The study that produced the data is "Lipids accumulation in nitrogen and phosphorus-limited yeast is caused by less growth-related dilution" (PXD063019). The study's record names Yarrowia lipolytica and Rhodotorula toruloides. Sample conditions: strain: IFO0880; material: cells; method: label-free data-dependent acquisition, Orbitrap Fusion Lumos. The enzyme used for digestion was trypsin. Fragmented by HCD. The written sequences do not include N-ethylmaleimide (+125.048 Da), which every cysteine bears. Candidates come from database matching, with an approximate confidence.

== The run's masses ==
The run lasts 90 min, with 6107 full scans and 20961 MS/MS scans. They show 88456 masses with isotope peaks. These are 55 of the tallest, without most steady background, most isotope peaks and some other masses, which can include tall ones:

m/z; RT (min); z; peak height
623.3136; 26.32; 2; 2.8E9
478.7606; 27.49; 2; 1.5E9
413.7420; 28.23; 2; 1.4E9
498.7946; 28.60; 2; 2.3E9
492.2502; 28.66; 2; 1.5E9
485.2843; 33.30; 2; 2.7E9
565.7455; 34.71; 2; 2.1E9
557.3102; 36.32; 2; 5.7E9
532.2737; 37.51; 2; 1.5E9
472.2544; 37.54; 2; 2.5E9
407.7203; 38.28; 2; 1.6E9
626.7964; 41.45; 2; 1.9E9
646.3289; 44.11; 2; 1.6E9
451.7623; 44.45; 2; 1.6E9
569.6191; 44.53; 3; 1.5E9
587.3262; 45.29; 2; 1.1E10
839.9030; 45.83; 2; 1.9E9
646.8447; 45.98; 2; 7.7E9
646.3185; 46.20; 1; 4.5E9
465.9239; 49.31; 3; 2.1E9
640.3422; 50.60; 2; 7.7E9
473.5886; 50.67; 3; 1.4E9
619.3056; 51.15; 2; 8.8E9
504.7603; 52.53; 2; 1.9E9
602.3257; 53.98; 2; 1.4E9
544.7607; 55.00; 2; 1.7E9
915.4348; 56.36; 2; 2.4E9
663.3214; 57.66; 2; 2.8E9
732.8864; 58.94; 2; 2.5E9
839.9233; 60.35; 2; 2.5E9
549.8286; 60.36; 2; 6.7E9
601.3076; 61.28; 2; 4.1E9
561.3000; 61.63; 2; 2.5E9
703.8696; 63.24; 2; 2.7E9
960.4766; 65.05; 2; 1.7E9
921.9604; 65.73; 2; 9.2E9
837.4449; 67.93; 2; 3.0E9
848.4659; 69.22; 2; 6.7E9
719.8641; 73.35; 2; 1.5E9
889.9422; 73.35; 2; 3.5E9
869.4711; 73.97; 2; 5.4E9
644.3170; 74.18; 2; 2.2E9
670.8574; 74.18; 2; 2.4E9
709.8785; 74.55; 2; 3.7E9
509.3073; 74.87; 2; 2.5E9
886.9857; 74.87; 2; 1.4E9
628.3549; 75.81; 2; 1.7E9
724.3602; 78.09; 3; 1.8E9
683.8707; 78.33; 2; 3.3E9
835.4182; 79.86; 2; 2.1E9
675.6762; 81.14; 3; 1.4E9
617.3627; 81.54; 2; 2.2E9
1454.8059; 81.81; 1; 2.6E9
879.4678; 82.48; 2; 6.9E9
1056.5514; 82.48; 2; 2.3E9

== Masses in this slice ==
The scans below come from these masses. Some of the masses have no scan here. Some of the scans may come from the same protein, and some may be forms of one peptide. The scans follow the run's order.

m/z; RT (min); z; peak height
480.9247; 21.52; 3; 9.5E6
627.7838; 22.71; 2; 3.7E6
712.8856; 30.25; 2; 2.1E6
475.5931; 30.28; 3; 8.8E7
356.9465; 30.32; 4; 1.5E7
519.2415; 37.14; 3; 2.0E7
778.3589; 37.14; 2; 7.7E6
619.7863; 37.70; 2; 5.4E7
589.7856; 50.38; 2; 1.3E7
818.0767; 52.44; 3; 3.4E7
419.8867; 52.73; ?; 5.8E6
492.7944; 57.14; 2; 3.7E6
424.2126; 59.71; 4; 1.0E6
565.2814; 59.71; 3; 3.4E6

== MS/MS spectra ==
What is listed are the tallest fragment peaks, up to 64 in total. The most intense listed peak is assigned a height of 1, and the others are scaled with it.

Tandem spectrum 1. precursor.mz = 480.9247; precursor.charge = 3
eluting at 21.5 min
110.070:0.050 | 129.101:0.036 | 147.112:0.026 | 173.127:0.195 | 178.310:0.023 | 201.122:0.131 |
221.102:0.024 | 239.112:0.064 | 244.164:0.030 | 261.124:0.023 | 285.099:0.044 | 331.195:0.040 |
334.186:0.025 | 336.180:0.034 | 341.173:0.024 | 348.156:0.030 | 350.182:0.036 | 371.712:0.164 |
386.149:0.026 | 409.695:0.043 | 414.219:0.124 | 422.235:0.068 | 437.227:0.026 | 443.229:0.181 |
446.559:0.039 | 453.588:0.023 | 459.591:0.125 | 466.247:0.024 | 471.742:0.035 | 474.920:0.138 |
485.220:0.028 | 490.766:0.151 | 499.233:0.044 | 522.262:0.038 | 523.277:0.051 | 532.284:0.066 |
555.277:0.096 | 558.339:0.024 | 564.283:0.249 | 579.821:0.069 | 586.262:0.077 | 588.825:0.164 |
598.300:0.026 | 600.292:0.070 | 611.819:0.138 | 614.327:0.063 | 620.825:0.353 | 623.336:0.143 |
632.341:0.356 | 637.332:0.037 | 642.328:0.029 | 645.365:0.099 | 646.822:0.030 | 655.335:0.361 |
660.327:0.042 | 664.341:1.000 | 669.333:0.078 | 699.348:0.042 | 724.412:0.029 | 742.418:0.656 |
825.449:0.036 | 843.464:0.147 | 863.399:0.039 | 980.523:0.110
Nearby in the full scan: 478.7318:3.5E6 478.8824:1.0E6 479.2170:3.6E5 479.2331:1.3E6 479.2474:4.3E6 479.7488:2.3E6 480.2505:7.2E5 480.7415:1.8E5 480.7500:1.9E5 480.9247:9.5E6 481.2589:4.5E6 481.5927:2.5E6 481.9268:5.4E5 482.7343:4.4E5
Rank 1: LSIM(+15.99)HTPSARPSK
Probability: 99%
From: Acetyl-CoA hydrolase (AAT19DRAFT_13797, A0A2T0A9S8)
Fragment ions: immonium H at 110.07; y1-H2O at 129.10; y1 at 147.11; a2 at 173.13; b2 at 201.12; int HT-H2O at 221.10; int HT at 239.11; int IM(+15.99) at 261.12; int M(+15.99)H at 285.10; y3 at 331.20; b6-H2O++ at 341.17; int SIM(+15.99) at 348.16; y7++ at 371.71; int M(+15.99)HT at 386.15; y11+++ at 414.22; y8++ at 422.24; b4-H2O at 443.23; p-CH4SO+++ at 459.59; p-H2O+++ at 474.92; y9++ at 490.77; int IM(+15.99)HT at 499.23; y10-CH4SO++ at 532.28; y10-H2O++ at 555.28; y5 at 558.34; y10++ at 564.28; y11-CH4SO++ at 588.83; b5 at 598.30; y11-H2O++ at 611.82; y11++ at 620.83; y12-CH4SO++ at 632.34; y6 at 645.37; y12-H2O++ at 655.34; y12++ at 664.34; b6 at 699.35; y7-H2O at 724.41; y7 at 742.42; y8-H2O at 825.45; y8 at 843.46; y9 at 980.52

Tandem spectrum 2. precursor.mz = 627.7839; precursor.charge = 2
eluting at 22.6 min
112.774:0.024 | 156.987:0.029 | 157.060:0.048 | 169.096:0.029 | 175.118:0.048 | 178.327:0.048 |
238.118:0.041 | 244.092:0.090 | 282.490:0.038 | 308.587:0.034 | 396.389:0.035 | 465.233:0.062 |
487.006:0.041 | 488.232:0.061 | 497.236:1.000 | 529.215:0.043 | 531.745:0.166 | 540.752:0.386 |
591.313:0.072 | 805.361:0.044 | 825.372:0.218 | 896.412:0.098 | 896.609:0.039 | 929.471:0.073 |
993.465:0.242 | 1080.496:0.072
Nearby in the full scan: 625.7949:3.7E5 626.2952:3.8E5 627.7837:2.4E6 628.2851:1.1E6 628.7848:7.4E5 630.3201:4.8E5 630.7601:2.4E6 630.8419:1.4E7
Rank 1: SSSPASM(+15.99)TDSLR
Probability: 99%
From: Pumilio homology domain family member 3 (RHTO0S_06e08790g, A0A061AXU9)
Fragment ions: b2-H2O at 157.06; int PA at 169.10; y1 at 175.12; b3-H2O at 244.09; y9-H2O++ at 488.23; y9++ at 497.24; y10-H2O++ at 531.75; y10++ at 540.75; y5 at 591.31; y7 at 825.37; y8 at 896.41; y9-CH4SO at 929.47; y9 at 993.47; y10 at 1080.50

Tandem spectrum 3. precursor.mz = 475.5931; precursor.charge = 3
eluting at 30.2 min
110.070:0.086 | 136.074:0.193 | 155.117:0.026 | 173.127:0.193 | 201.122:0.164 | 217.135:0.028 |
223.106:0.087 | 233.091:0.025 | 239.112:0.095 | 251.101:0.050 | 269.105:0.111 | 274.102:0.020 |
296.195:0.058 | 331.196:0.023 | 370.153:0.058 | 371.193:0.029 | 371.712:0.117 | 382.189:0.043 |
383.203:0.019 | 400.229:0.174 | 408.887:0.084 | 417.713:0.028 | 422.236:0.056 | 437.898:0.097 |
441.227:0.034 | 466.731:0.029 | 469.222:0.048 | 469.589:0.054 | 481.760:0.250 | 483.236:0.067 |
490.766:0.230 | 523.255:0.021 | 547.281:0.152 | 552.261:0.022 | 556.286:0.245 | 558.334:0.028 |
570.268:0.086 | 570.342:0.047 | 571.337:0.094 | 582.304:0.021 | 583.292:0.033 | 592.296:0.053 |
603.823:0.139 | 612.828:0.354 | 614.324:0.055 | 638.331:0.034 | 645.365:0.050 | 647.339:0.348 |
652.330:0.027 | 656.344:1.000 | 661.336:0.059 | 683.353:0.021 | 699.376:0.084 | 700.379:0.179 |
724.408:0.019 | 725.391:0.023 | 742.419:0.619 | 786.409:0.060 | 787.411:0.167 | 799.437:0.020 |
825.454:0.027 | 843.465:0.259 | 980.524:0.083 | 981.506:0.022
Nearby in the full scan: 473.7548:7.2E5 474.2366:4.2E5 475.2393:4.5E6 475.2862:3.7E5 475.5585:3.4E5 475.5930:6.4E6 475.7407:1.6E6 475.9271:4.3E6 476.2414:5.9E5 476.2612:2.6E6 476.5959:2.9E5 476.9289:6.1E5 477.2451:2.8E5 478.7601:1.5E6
Relative to scan 1, this peptide measures about 15.99 Da lighter. Recurring here: that scan's y5, y6, y7, y7++, y8, y8++, y9 and y9++. Shifted by that mass, divided by the ion's charge: that scan's b5 to 582.30, b6 to 683.35, y10++ to 556.29, y11++ to 612.83, y11+++ to 408.89.
Rank 1: LSIMHTPSARPSK
Probability: 99%
From: Acetyl-CoA hydrolase (AAT19DRAFT_13797, A0A2T0A9S8)
Fragment ions: immonium H at 110.07; a2 at 173.13; b2 at 201.12; int HT at 239.11; int MH at 269.11; b3-H2O at 296.20; y3 at 331.20; int MHT at 370.15; y10+++ at 371.19; y7++ at 371.71; int IMH at 382.19; y11+++ at 408.89; y8++ at 422.24; y12+++ at 437.90; int SIMH at 469.22; p-H2O+++ at 469.59; y9-H2O++ at 481.76; int IMHT at 483.24; y9++ at 490.77; y10-H2O++ at 547.28; y10++ at 556.29; y5 at 558.33; b5 at 582.30; y11-H2O++ at 603.82; y11++ at 612.83; y6 at 645.37; y12-H2O++ at 647.34; y12++ at 656.34; b6 at 683.35; y7-H2O at 724.41; y7-NH3 at 725.39; y7 at 742.42; y8-H2O at 825.45; y8 at 843.47; y9 at 980.52

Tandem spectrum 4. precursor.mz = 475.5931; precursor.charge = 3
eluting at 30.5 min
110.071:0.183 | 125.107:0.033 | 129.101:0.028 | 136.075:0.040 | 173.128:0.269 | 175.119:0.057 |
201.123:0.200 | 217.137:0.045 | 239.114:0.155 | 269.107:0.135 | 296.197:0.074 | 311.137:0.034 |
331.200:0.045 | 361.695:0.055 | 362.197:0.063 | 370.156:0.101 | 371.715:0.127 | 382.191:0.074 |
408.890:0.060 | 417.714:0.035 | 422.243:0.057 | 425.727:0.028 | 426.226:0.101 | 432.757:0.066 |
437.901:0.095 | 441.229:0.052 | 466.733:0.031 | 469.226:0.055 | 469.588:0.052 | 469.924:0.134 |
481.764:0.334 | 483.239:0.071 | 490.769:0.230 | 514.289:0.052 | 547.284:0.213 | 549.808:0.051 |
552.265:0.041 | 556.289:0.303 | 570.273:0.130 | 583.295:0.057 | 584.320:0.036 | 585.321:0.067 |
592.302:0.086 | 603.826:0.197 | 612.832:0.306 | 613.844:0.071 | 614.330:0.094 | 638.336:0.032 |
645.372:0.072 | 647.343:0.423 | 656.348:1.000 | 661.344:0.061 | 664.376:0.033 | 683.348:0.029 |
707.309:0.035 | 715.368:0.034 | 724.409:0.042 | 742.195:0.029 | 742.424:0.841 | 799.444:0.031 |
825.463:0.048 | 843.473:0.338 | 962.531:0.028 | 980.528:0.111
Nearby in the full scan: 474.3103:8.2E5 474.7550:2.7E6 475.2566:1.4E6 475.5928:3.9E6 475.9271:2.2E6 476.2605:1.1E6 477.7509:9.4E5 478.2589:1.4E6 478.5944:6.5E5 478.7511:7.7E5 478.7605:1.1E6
The same precursor as scan 3 and at about the same time. Recurring here: scan 3's y8++, y9, y9++, y10++, y11++, y11+++, y12++ and y12+++.
Rank 1: LSIMHTPSARPSK
Probability: 99%
From: Acetyl-CoA hydrolase (AAT19DRAFT_13797, A0A2T0A9S8)
Fragment ions: immonium H at 110.07; y1-H2O at 129.10; a2 at 173.13; b2 at 201.12; int HT at 239.11; int MH at 269.11; b3-H2O at 296.20; y3 at 331.20; int MHT at 370.16; y7++ at 371.72; int IMH at 382.19; y11+++ at 408.89; y8++ at 422.24; y12+++ at 437.90; int SIMH at 469.23; p-H2O+++ at 469.59; p-NH3+++ at 469.92; y9-H2O++ at 481.76; int IMHT at 483.24; y9++ at 490.77; y10-H2O++ at 547.28; y10++ at 556.29; y11-H2O++ at 603.83; y11++ at 612.83; y6 at 645.37; y12-H2O++ at 647.34; y12++ at 656.35; y7-H2O at 724.41; y7 at 742.42; y8-H2O at 825.46; y8 at 843.47; y9 at 980.53

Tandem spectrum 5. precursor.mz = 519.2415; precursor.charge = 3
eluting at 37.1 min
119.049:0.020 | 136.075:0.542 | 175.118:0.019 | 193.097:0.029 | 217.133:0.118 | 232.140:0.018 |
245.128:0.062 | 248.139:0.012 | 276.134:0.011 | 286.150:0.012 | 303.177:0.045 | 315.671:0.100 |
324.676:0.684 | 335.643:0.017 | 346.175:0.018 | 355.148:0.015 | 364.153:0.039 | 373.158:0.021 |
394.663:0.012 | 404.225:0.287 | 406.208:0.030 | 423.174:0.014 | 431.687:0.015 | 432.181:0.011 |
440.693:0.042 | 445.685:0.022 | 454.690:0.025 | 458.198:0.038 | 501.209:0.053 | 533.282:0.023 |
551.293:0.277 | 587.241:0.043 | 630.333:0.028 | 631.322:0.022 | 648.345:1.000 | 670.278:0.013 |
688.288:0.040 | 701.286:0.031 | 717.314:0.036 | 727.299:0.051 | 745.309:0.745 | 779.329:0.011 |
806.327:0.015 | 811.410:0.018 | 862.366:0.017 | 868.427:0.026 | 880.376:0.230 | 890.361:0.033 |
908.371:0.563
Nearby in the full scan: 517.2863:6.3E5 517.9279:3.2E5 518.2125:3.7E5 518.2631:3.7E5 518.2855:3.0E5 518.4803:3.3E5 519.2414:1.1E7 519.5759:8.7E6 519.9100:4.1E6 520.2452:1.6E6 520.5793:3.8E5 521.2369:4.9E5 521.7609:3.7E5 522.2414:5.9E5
Rank 1: ERGDETGYPFTAGR
Probability: 99%
From: BY PROTMAP: gi|472586646|gb|EMS24165.1| arrestin/PY protein 1 [Rhodosporidium toruloides NP11] gi|647398058|emb|CDR41665.1| RHTO0S06e03994g1_1 [Rhodosporidium toruloides] (FGENESH: predicted gene_3.343, A0A0K3CFP9)
Fragment ions: immonium Y at 136.08; y1 at 175.12; int PF-CO at 217.13; y2 at 232.14; int PF at 245.13; b2 at 286.15; y3 at 303.18; y6-H2O++ at 315.67; y6++ at 324.68; b6-H2O++ at 335.64; int PFT at 346.18; b7-H2O++ at 364.15; b7++ at 373.16; y4 at 404.23; y7++ at 406.21; b8-H2O++ at 445.69; b8++ at 454.69; b4 at 458.20; y5-H2O at 533.28; y5 at 551.29; b5 at 587.24; y6-H2O at 630.33; y6-NH3 at 631.32; y6 at 648.35; b6-H2O at 670.28; b6 at 688.29; a7 at 717.31; b7-H2O at 727.30; b7 at 745.31; y7 at 811.41; y8 at 868.43; a8 at 880.38; b8-H2O at 890.36; b8 at 908.37

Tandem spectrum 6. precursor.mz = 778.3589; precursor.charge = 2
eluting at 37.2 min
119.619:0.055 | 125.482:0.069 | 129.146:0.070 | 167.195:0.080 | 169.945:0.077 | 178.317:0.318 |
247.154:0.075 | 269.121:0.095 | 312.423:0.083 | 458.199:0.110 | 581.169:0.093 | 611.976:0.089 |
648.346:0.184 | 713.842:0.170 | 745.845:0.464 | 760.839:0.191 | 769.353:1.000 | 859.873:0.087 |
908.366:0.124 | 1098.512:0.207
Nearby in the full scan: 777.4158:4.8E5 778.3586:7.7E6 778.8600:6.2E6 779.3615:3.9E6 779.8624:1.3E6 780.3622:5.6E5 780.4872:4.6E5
The same neutral mass as scan 5, at another charge and at about the same time. Recurring here: that scan's b4, b8 and y6.
Rank 1: ERGDETGYPFTAGR
Probability: 60%
From: BY PROTMAP: gi|472586646|gb|EMS24165.1| arrestin/PY protein 1 [Rhodosporidium toruloides NP11] gi|647398058|emb|CDR41665.1| RHTO0S06e03994g1_1 [Rhodosporidium toruloides] (FGENESH: predicted gene_3.343, A0A0K3CFP9), if the peptide is right
Fragment ions: b2-NH3 at 269.12; b4 at 458.20; y6 at 648.35; y13++ at 713.84; p-H2O++ at 769.35; b8 at 908.37; y10 at 1098.51

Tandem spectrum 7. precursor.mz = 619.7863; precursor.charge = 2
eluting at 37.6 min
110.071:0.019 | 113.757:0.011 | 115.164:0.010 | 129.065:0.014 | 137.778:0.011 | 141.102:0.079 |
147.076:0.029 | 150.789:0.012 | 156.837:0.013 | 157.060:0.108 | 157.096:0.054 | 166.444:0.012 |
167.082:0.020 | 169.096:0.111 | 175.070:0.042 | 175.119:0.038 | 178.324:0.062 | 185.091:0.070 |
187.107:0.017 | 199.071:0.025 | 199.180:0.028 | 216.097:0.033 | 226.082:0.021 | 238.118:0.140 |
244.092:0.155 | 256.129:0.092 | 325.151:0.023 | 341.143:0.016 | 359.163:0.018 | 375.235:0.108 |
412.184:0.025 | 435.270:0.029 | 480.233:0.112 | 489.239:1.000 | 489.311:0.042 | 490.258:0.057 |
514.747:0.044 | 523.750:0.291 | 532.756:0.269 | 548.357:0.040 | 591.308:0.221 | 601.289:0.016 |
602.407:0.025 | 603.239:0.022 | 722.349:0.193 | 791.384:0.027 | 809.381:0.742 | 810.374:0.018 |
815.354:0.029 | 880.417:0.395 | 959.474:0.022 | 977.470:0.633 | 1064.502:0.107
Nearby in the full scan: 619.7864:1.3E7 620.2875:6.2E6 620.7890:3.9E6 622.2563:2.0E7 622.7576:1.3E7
Compared with scan 2, this peptide measures about 16.00 Da lighter. Shared peaks include that scan's y1 and y5. Moved by the same mass, divided by the ion's charge: scan 2's y7 to 809.38, y8 to 880.42, y9 to 977.47, y9++ to 489.24, y10 to 1064.50.
Rank 1: SSSPASMTDSLR
Probability: 99%
From: Pumilio homology domain family member 3 (RHTO0S_06e08790g, A0A061AXU9)
Fragment ions: int PA-CO at 141.10; a2 at 147.08; b2-H2O at 157.06; int SP-CO at 157.10; int SP-H2O at 167.08; int PA at 169.10; b2 at 175.07; y1 at 175.12; int SP at 185.09; int SPA-H2O at 238.12; b3-H2O at 244.09; int SPA at 256.13; b4-H2O at 341.14; y3 at 375.24; b5-H2O at 412.18; y9-H2O++ at 480.23; y9++ at 489.24; y4 at 490.26; y10-H2O++ at 523.75; y10++ at 532.76; y5 at 591.31; int PASMTD at 603.24; y6 at 722.35; y7 at 809.38; y8 at 880.42; y9 at 977.47; y10 at 1064.50

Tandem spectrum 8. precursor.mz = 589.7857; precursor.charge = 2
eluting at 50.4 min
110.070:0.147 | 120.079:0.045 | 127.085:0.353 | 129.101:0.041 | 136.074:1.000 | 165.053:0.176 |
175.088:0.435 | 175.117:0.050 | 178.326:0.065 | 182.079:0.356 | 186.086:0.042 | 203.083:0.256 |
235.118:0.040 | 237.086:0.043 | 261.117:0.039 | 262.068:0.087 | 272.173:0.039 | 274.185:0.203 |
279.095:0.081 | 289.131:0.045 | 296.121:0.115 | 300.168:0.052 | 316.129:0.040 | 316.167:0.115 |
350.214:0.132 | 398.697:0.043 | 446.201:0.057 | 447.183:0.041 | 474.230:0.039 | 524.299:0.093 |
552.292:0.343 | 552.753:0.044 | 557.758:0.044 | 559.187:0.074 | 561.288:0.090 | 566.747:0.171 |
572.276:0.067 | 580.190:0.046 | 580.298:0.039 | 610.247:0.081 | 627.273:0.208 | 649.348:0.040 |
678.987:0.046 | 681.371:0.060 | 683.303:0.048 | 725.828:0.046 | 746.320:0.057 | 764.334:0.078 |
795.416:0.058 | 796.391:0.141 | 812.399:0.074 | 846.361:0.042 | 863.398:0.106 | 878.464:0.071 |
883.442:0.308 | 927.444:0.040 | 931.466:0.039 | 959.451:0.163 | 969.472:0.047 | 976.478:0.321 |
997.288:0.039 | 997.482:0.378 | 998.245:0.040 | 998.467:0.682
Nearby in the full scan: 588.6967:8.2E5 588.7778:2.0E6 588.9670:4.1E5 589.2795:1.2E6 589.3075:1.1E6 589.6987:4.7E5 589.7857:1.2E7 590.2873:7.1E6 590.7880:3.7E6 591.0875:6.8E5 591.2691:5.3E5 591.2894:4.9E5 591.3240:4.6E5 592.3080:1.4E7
Rank 1: AMLVHPYANY
Probability: 99%
From: Pumilio homology domain family member 3 (RHTO0S_06e08790g, A0A061AXU9)
Fragment ions: immonium H at 110.07; immonium Y at 136.07; a2 at 175.09; y1 at 182.08; int AN at 186.09; b2 at 203.08; int HP at 235.12; y2-NH3 at 279.10; y2 at 296.12; b3 at 316.17; int LVH at 350.21; int PYAN at 446.20; a5 at 524.30; b5 at 552.29; y5-NH3 at 610.25; y5 at 627.27; b6 at 649.35; y6 at 764.33; b7 at 812.40; y7-NH3 at 846.36; y7 at 863.40; b8 at 883.44; y8-NH3 at 959.45; y8 at 976.48; b9 at 997.48

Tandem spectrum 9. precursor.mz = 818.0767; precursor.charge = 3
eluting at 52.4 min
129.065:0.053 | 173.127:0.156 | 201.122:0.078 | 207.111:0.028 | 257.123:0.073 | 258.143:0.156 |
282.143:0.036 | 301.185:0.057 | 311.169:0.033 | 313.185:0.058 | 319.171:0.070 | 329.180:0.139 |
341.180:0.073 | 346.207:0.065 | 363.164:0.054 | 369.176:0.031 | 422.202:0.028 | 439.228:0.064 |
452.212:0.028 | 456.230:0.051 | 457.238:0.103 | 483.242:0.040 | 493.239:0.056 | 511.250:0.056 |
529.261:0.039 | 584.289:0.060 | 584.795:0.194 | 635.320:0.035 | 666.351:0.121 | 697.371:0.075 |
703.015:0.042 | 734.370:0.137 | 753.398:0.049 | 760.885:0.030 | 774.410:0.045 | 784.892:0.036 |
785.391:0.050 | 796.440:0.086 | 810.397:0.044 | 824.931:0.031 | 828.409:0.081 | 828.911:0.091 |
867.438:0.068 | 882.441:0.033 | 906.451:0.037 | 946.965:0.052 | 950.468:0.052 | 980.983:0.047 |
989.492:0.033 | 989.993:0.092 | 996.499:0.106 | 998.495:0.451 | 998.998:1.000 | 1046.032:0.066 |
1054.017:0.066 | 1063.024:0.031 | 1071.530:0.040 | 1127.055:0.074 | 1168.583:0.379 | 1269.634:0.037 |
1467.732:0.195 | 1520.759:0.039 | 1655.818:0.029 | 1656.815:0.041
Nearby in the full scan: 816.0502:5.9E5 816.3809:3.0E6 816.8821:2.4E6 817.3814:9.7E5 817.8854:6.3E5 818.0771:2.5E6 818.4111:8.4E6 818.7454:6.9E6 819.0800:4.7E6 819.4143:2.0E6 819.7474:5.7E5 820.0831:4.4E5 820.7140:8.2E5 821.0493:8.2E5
Rank 1: SLGAQPSGVSTPTTPGFNSPIHGSR
Probability: 99%
From: BY PROTMAP: gi|472586646|gb|EMS24165.1| arrestin/PY protein 1 [Rhodosporidium toruloides NP11] gi|647398058|emb|CDR41665.1| RHTO0S06e03994g1_1 [Rhodosporidium toruloides] (FGENESH: predicted gene_3.343, A0A0K3CFP9)
Fragment ions: int GA at 129.07; a2 at 173.13; b2 at 201.12; int GAQ at 257.12; b3 at 258.14; a4 at 301.19; b4-H2O at 311.17; y3 at 319.17; b4 at 329.18; int PSGV at 341.18; b5-H2O at 439.23; y4 at 456.23; b5 at 457.24; int PSGVST at 529.26; y11++ at 584.80; y12++ at 635.32; y14++ at 734.37; y7 at 753.40; y15++ at 784.89; y15++ isotope at 785.39; y16++ at 828.41; y16++ isotope at 828.91; y8 at 867.44; y18++ at 906.45; y20-H2O++ at 989.49; y20-NH3++ at 989.99; y9-H2O at 996.50; y20++ at 998.50; y20++ isotope at 999.00; y21-NH3++ at 1054.02; y10 at 1071.53; y11 at 1168.58; y12 at 1269.63; y14 at 1467.73; y16 at 1655.82; y16 isotope at 1656.82

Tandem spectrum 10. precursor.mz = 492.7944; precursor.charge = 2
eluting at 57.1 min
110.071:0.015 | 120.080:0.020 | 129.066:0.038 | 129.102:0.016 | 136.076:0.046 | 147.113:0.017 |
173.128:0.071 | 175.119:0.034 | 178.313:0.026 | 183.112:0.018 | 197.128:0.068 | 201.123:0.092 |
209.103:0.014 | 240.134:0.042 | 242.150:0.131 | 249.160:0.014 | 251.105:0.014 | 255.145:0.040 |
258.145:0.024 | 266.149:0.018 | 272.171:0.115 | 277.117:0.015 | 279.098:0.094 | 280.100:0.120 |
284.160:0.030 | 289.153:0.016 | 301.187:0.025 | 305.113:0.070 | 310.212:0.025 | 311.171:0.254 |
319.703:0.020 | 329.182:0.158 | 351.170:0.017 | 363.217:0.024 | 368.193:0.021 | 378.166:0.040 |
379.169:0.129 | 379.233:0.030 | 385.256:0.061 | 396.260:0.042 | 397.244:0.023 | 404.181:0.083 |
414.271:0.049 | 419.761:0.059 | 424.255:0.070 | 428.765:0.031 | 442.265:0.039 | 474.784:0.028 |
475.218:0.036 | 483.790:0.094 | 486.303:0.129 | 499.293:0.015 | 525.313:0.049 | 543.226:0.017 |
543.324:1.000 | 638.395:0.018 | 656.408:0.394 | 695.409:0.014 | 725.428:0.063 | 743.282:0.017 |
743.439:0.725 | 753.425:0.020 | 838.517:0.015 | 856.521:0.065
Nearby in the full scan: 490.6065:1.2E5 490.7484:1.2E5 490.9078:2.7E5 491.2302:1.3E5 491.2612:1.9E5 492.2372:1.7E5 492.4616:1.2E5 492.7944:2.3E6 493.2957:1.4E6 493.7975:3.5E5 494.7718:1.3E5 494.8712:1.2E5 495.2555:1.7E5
Rank 1: GALSLGTLPR
Probability: 99%
From: Pumilio homology domain family member 3 (RHTO0S_06e08790g, A0A061AXU9)
Fragment ions: b2 at 129.07; int LS-CO at 173.13; y1 at 175.12; int LS-H2O at 183.11; int LS at 201.12; int SLG-H2O at 240.13; b3 at 242.15; y2-NH3 at 255.15; int SLG at 258.15; y2 at 272.17; a4 at 301.19; b4-H2O at 311.17; y6-H2O++ at 319.70; b4 at 329.18; y7-H2O++ at 363.22; y3 at 385.26; a5 at 414.27; y8-H2O++ at 419.76; b5-H2O at 424.26; y8++ at 428.77; b5 at 442.27; p-H2O++ at 483.79; y4 at 486.30; y5-H2O at 525.31; y5 at 543.32; y6-H2O at 638.40; y6 at 656.41; b8-H2O at 695.41; y7-H2O at 725.43; y7 at 743.44; y8-H2O at 838.52; y8 at 856.52

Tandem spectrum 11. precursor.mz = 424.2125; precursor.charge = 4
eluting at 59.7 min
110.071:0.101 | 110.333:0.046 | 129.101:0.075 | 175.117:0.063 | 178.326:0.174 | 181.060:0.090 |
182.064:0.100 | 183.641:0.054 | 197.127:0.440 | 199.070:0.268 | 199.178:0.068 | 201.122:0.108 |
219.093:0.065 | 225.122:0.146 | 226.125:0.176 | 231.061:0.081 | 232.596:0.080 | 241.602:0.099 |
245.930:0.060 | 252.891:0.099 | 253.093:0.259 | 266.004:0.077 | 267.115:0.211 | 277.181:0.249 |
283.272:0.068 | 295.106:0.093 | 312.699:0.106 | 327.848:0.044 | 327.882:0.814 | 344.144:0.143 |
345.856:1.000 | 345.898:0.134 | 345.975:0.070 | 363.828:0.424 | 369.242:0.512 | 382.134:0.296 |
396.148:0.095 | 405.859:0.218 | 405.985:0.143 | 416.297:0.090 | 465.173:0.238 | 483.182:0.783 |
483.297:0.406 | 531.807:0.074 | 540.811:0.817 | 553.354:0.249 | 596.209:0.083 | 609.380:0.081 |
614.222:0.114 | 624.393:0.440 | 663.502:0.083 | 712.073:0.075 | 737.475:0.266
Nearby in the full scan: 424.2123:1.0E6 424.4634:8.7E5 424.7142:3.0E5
Rank 1: DHETMDDILAHLRK
Probability: 99%
From: Flap endonuclease 1 (FGENESH: predicted gene_14.64, A0A0K3CNS9)
Fragment ions: immonium H at 110.07; y1-H2O at 129.10; int DD at 231.06; b2 at 253.09; y4++ at 277.18; y5++ at 312.70; int DDI at 344.14; y6++ at 369.24; b3 at 382.13; y3 at 416.30; b4-H2O at 465.17; b4 at 483.18; y8++ at 483.30; y9-H2O++ at 531.81; y9++ at 540.81; y4 at 553.35; b5-H2O at 596.21; b5 at 614.22; y5 at 624.39; y6 at 737.48

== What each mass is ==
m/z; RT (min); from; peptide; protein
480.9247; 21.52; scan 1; LSIM(+15.99)HTPSARPSK; Acetyl-CoA hydrolase (A0A2T0A9S8)
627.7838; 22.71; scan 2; SSSPASM(+15.99)TDSLR; Pumilio homology domain family member 3 (A0A061AXU9)
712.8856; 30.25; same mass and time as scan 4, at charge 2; LSIMHTPSARPSK; Acetyl-CoA hydrolase (A0A2T0A9S8)
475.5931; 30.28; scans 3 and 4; LSIMHTPSARPSK; Acetyl-CoA hydrolase (A0A2T0A9S8)
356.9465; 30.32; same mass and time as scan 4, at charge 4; LSIMHTPSARPSK; Acetyl-CoA hydrolase (A0A2T0A9S8)
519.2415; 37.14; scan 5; ERGDETGYPFTAGR; BY PROTMAP: gi|472586646|gb|EMS24165.1| arrestin/PY protein 1 [Rhodosporidium toruloides NP11] gi|647398058|emb|CDR41665.1| RHTO0S06e03994g1_1 [Rhodosporidium toruloides] (A0A0K3CFP9)
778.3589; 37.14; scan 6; ERGDETGYPFTAGR (uncertain); BY PROTMAP: gi|472586646|gb|EMS24165.1| arrestin/PY protein 1 [Rhodosporidium toruloides NP11] gi|647398058|emb|CDR41665.1| RHTO0S06e03994g1_1 [Rhodosporidium toruloides] (A0A0K3CFP9), if the peptide is right
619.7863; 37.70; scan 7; SSSPASMTDSLR; Pumilio homology domain family member 3 (A0A061AXU9)
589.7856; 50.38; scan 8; AMLVHPYANY; Pumilio homology domain family member 3 (A0A061AXU9)
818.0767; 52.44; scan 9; SLGAQPSGVSTPTTPGFNSPIHGSR; BY PROTMAP: gi|472586646|gb|EMS24165.1| arrestin/PY protein 1 [Rhodosporidium toruloides NP11] gi|647398058|emb|CDR41665.1| RHTO0S06e03994g1_1 [Rhodosporidium toruloides] (A0A0K3CFP9)
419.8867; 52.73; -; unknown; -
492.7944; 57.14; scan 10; GALSLGTLPR; Pumilio homology domain family member 3 (A0A061AXU9)
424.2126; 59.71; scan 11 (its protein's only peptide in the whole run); DHETMDDILAHLRK; Flap endonuclease 1 (A0A0K3CNS9) (rests on one peptide)
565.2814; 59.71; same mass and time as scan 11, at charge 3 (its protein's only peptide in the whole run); DHETMDDILAHLRK; Flap endonuclease 1 (A0A0K3CNS9) (rests on one peptide)

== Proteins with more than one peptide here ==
- Scans 2, 7, 8 and 10: 3 peptides of Pumilio homology domain family member 3 (RHTO0S_06e08790g, A0A061AXU9). These scans cover residues 35-44, 189-200 and 855-864 of its 949 residues.
- Scans 5 and 9: 2 peptides of BY PROTMAP: gi|472586646|gb|EMS24165.1| arrestin/PY protein 1 [Rhodosporidium toruloides NP11] gi|647398058|emb|CDR41665.1| RHTO0S06e03994g1_1 [Rhodosporidium toruloides] (FGENESH: predicted gene_3.343, A0A0K3CFP9). These scans cover residues 275-299 and 304-317 of its 915 residues. Scan 6 may belong here too.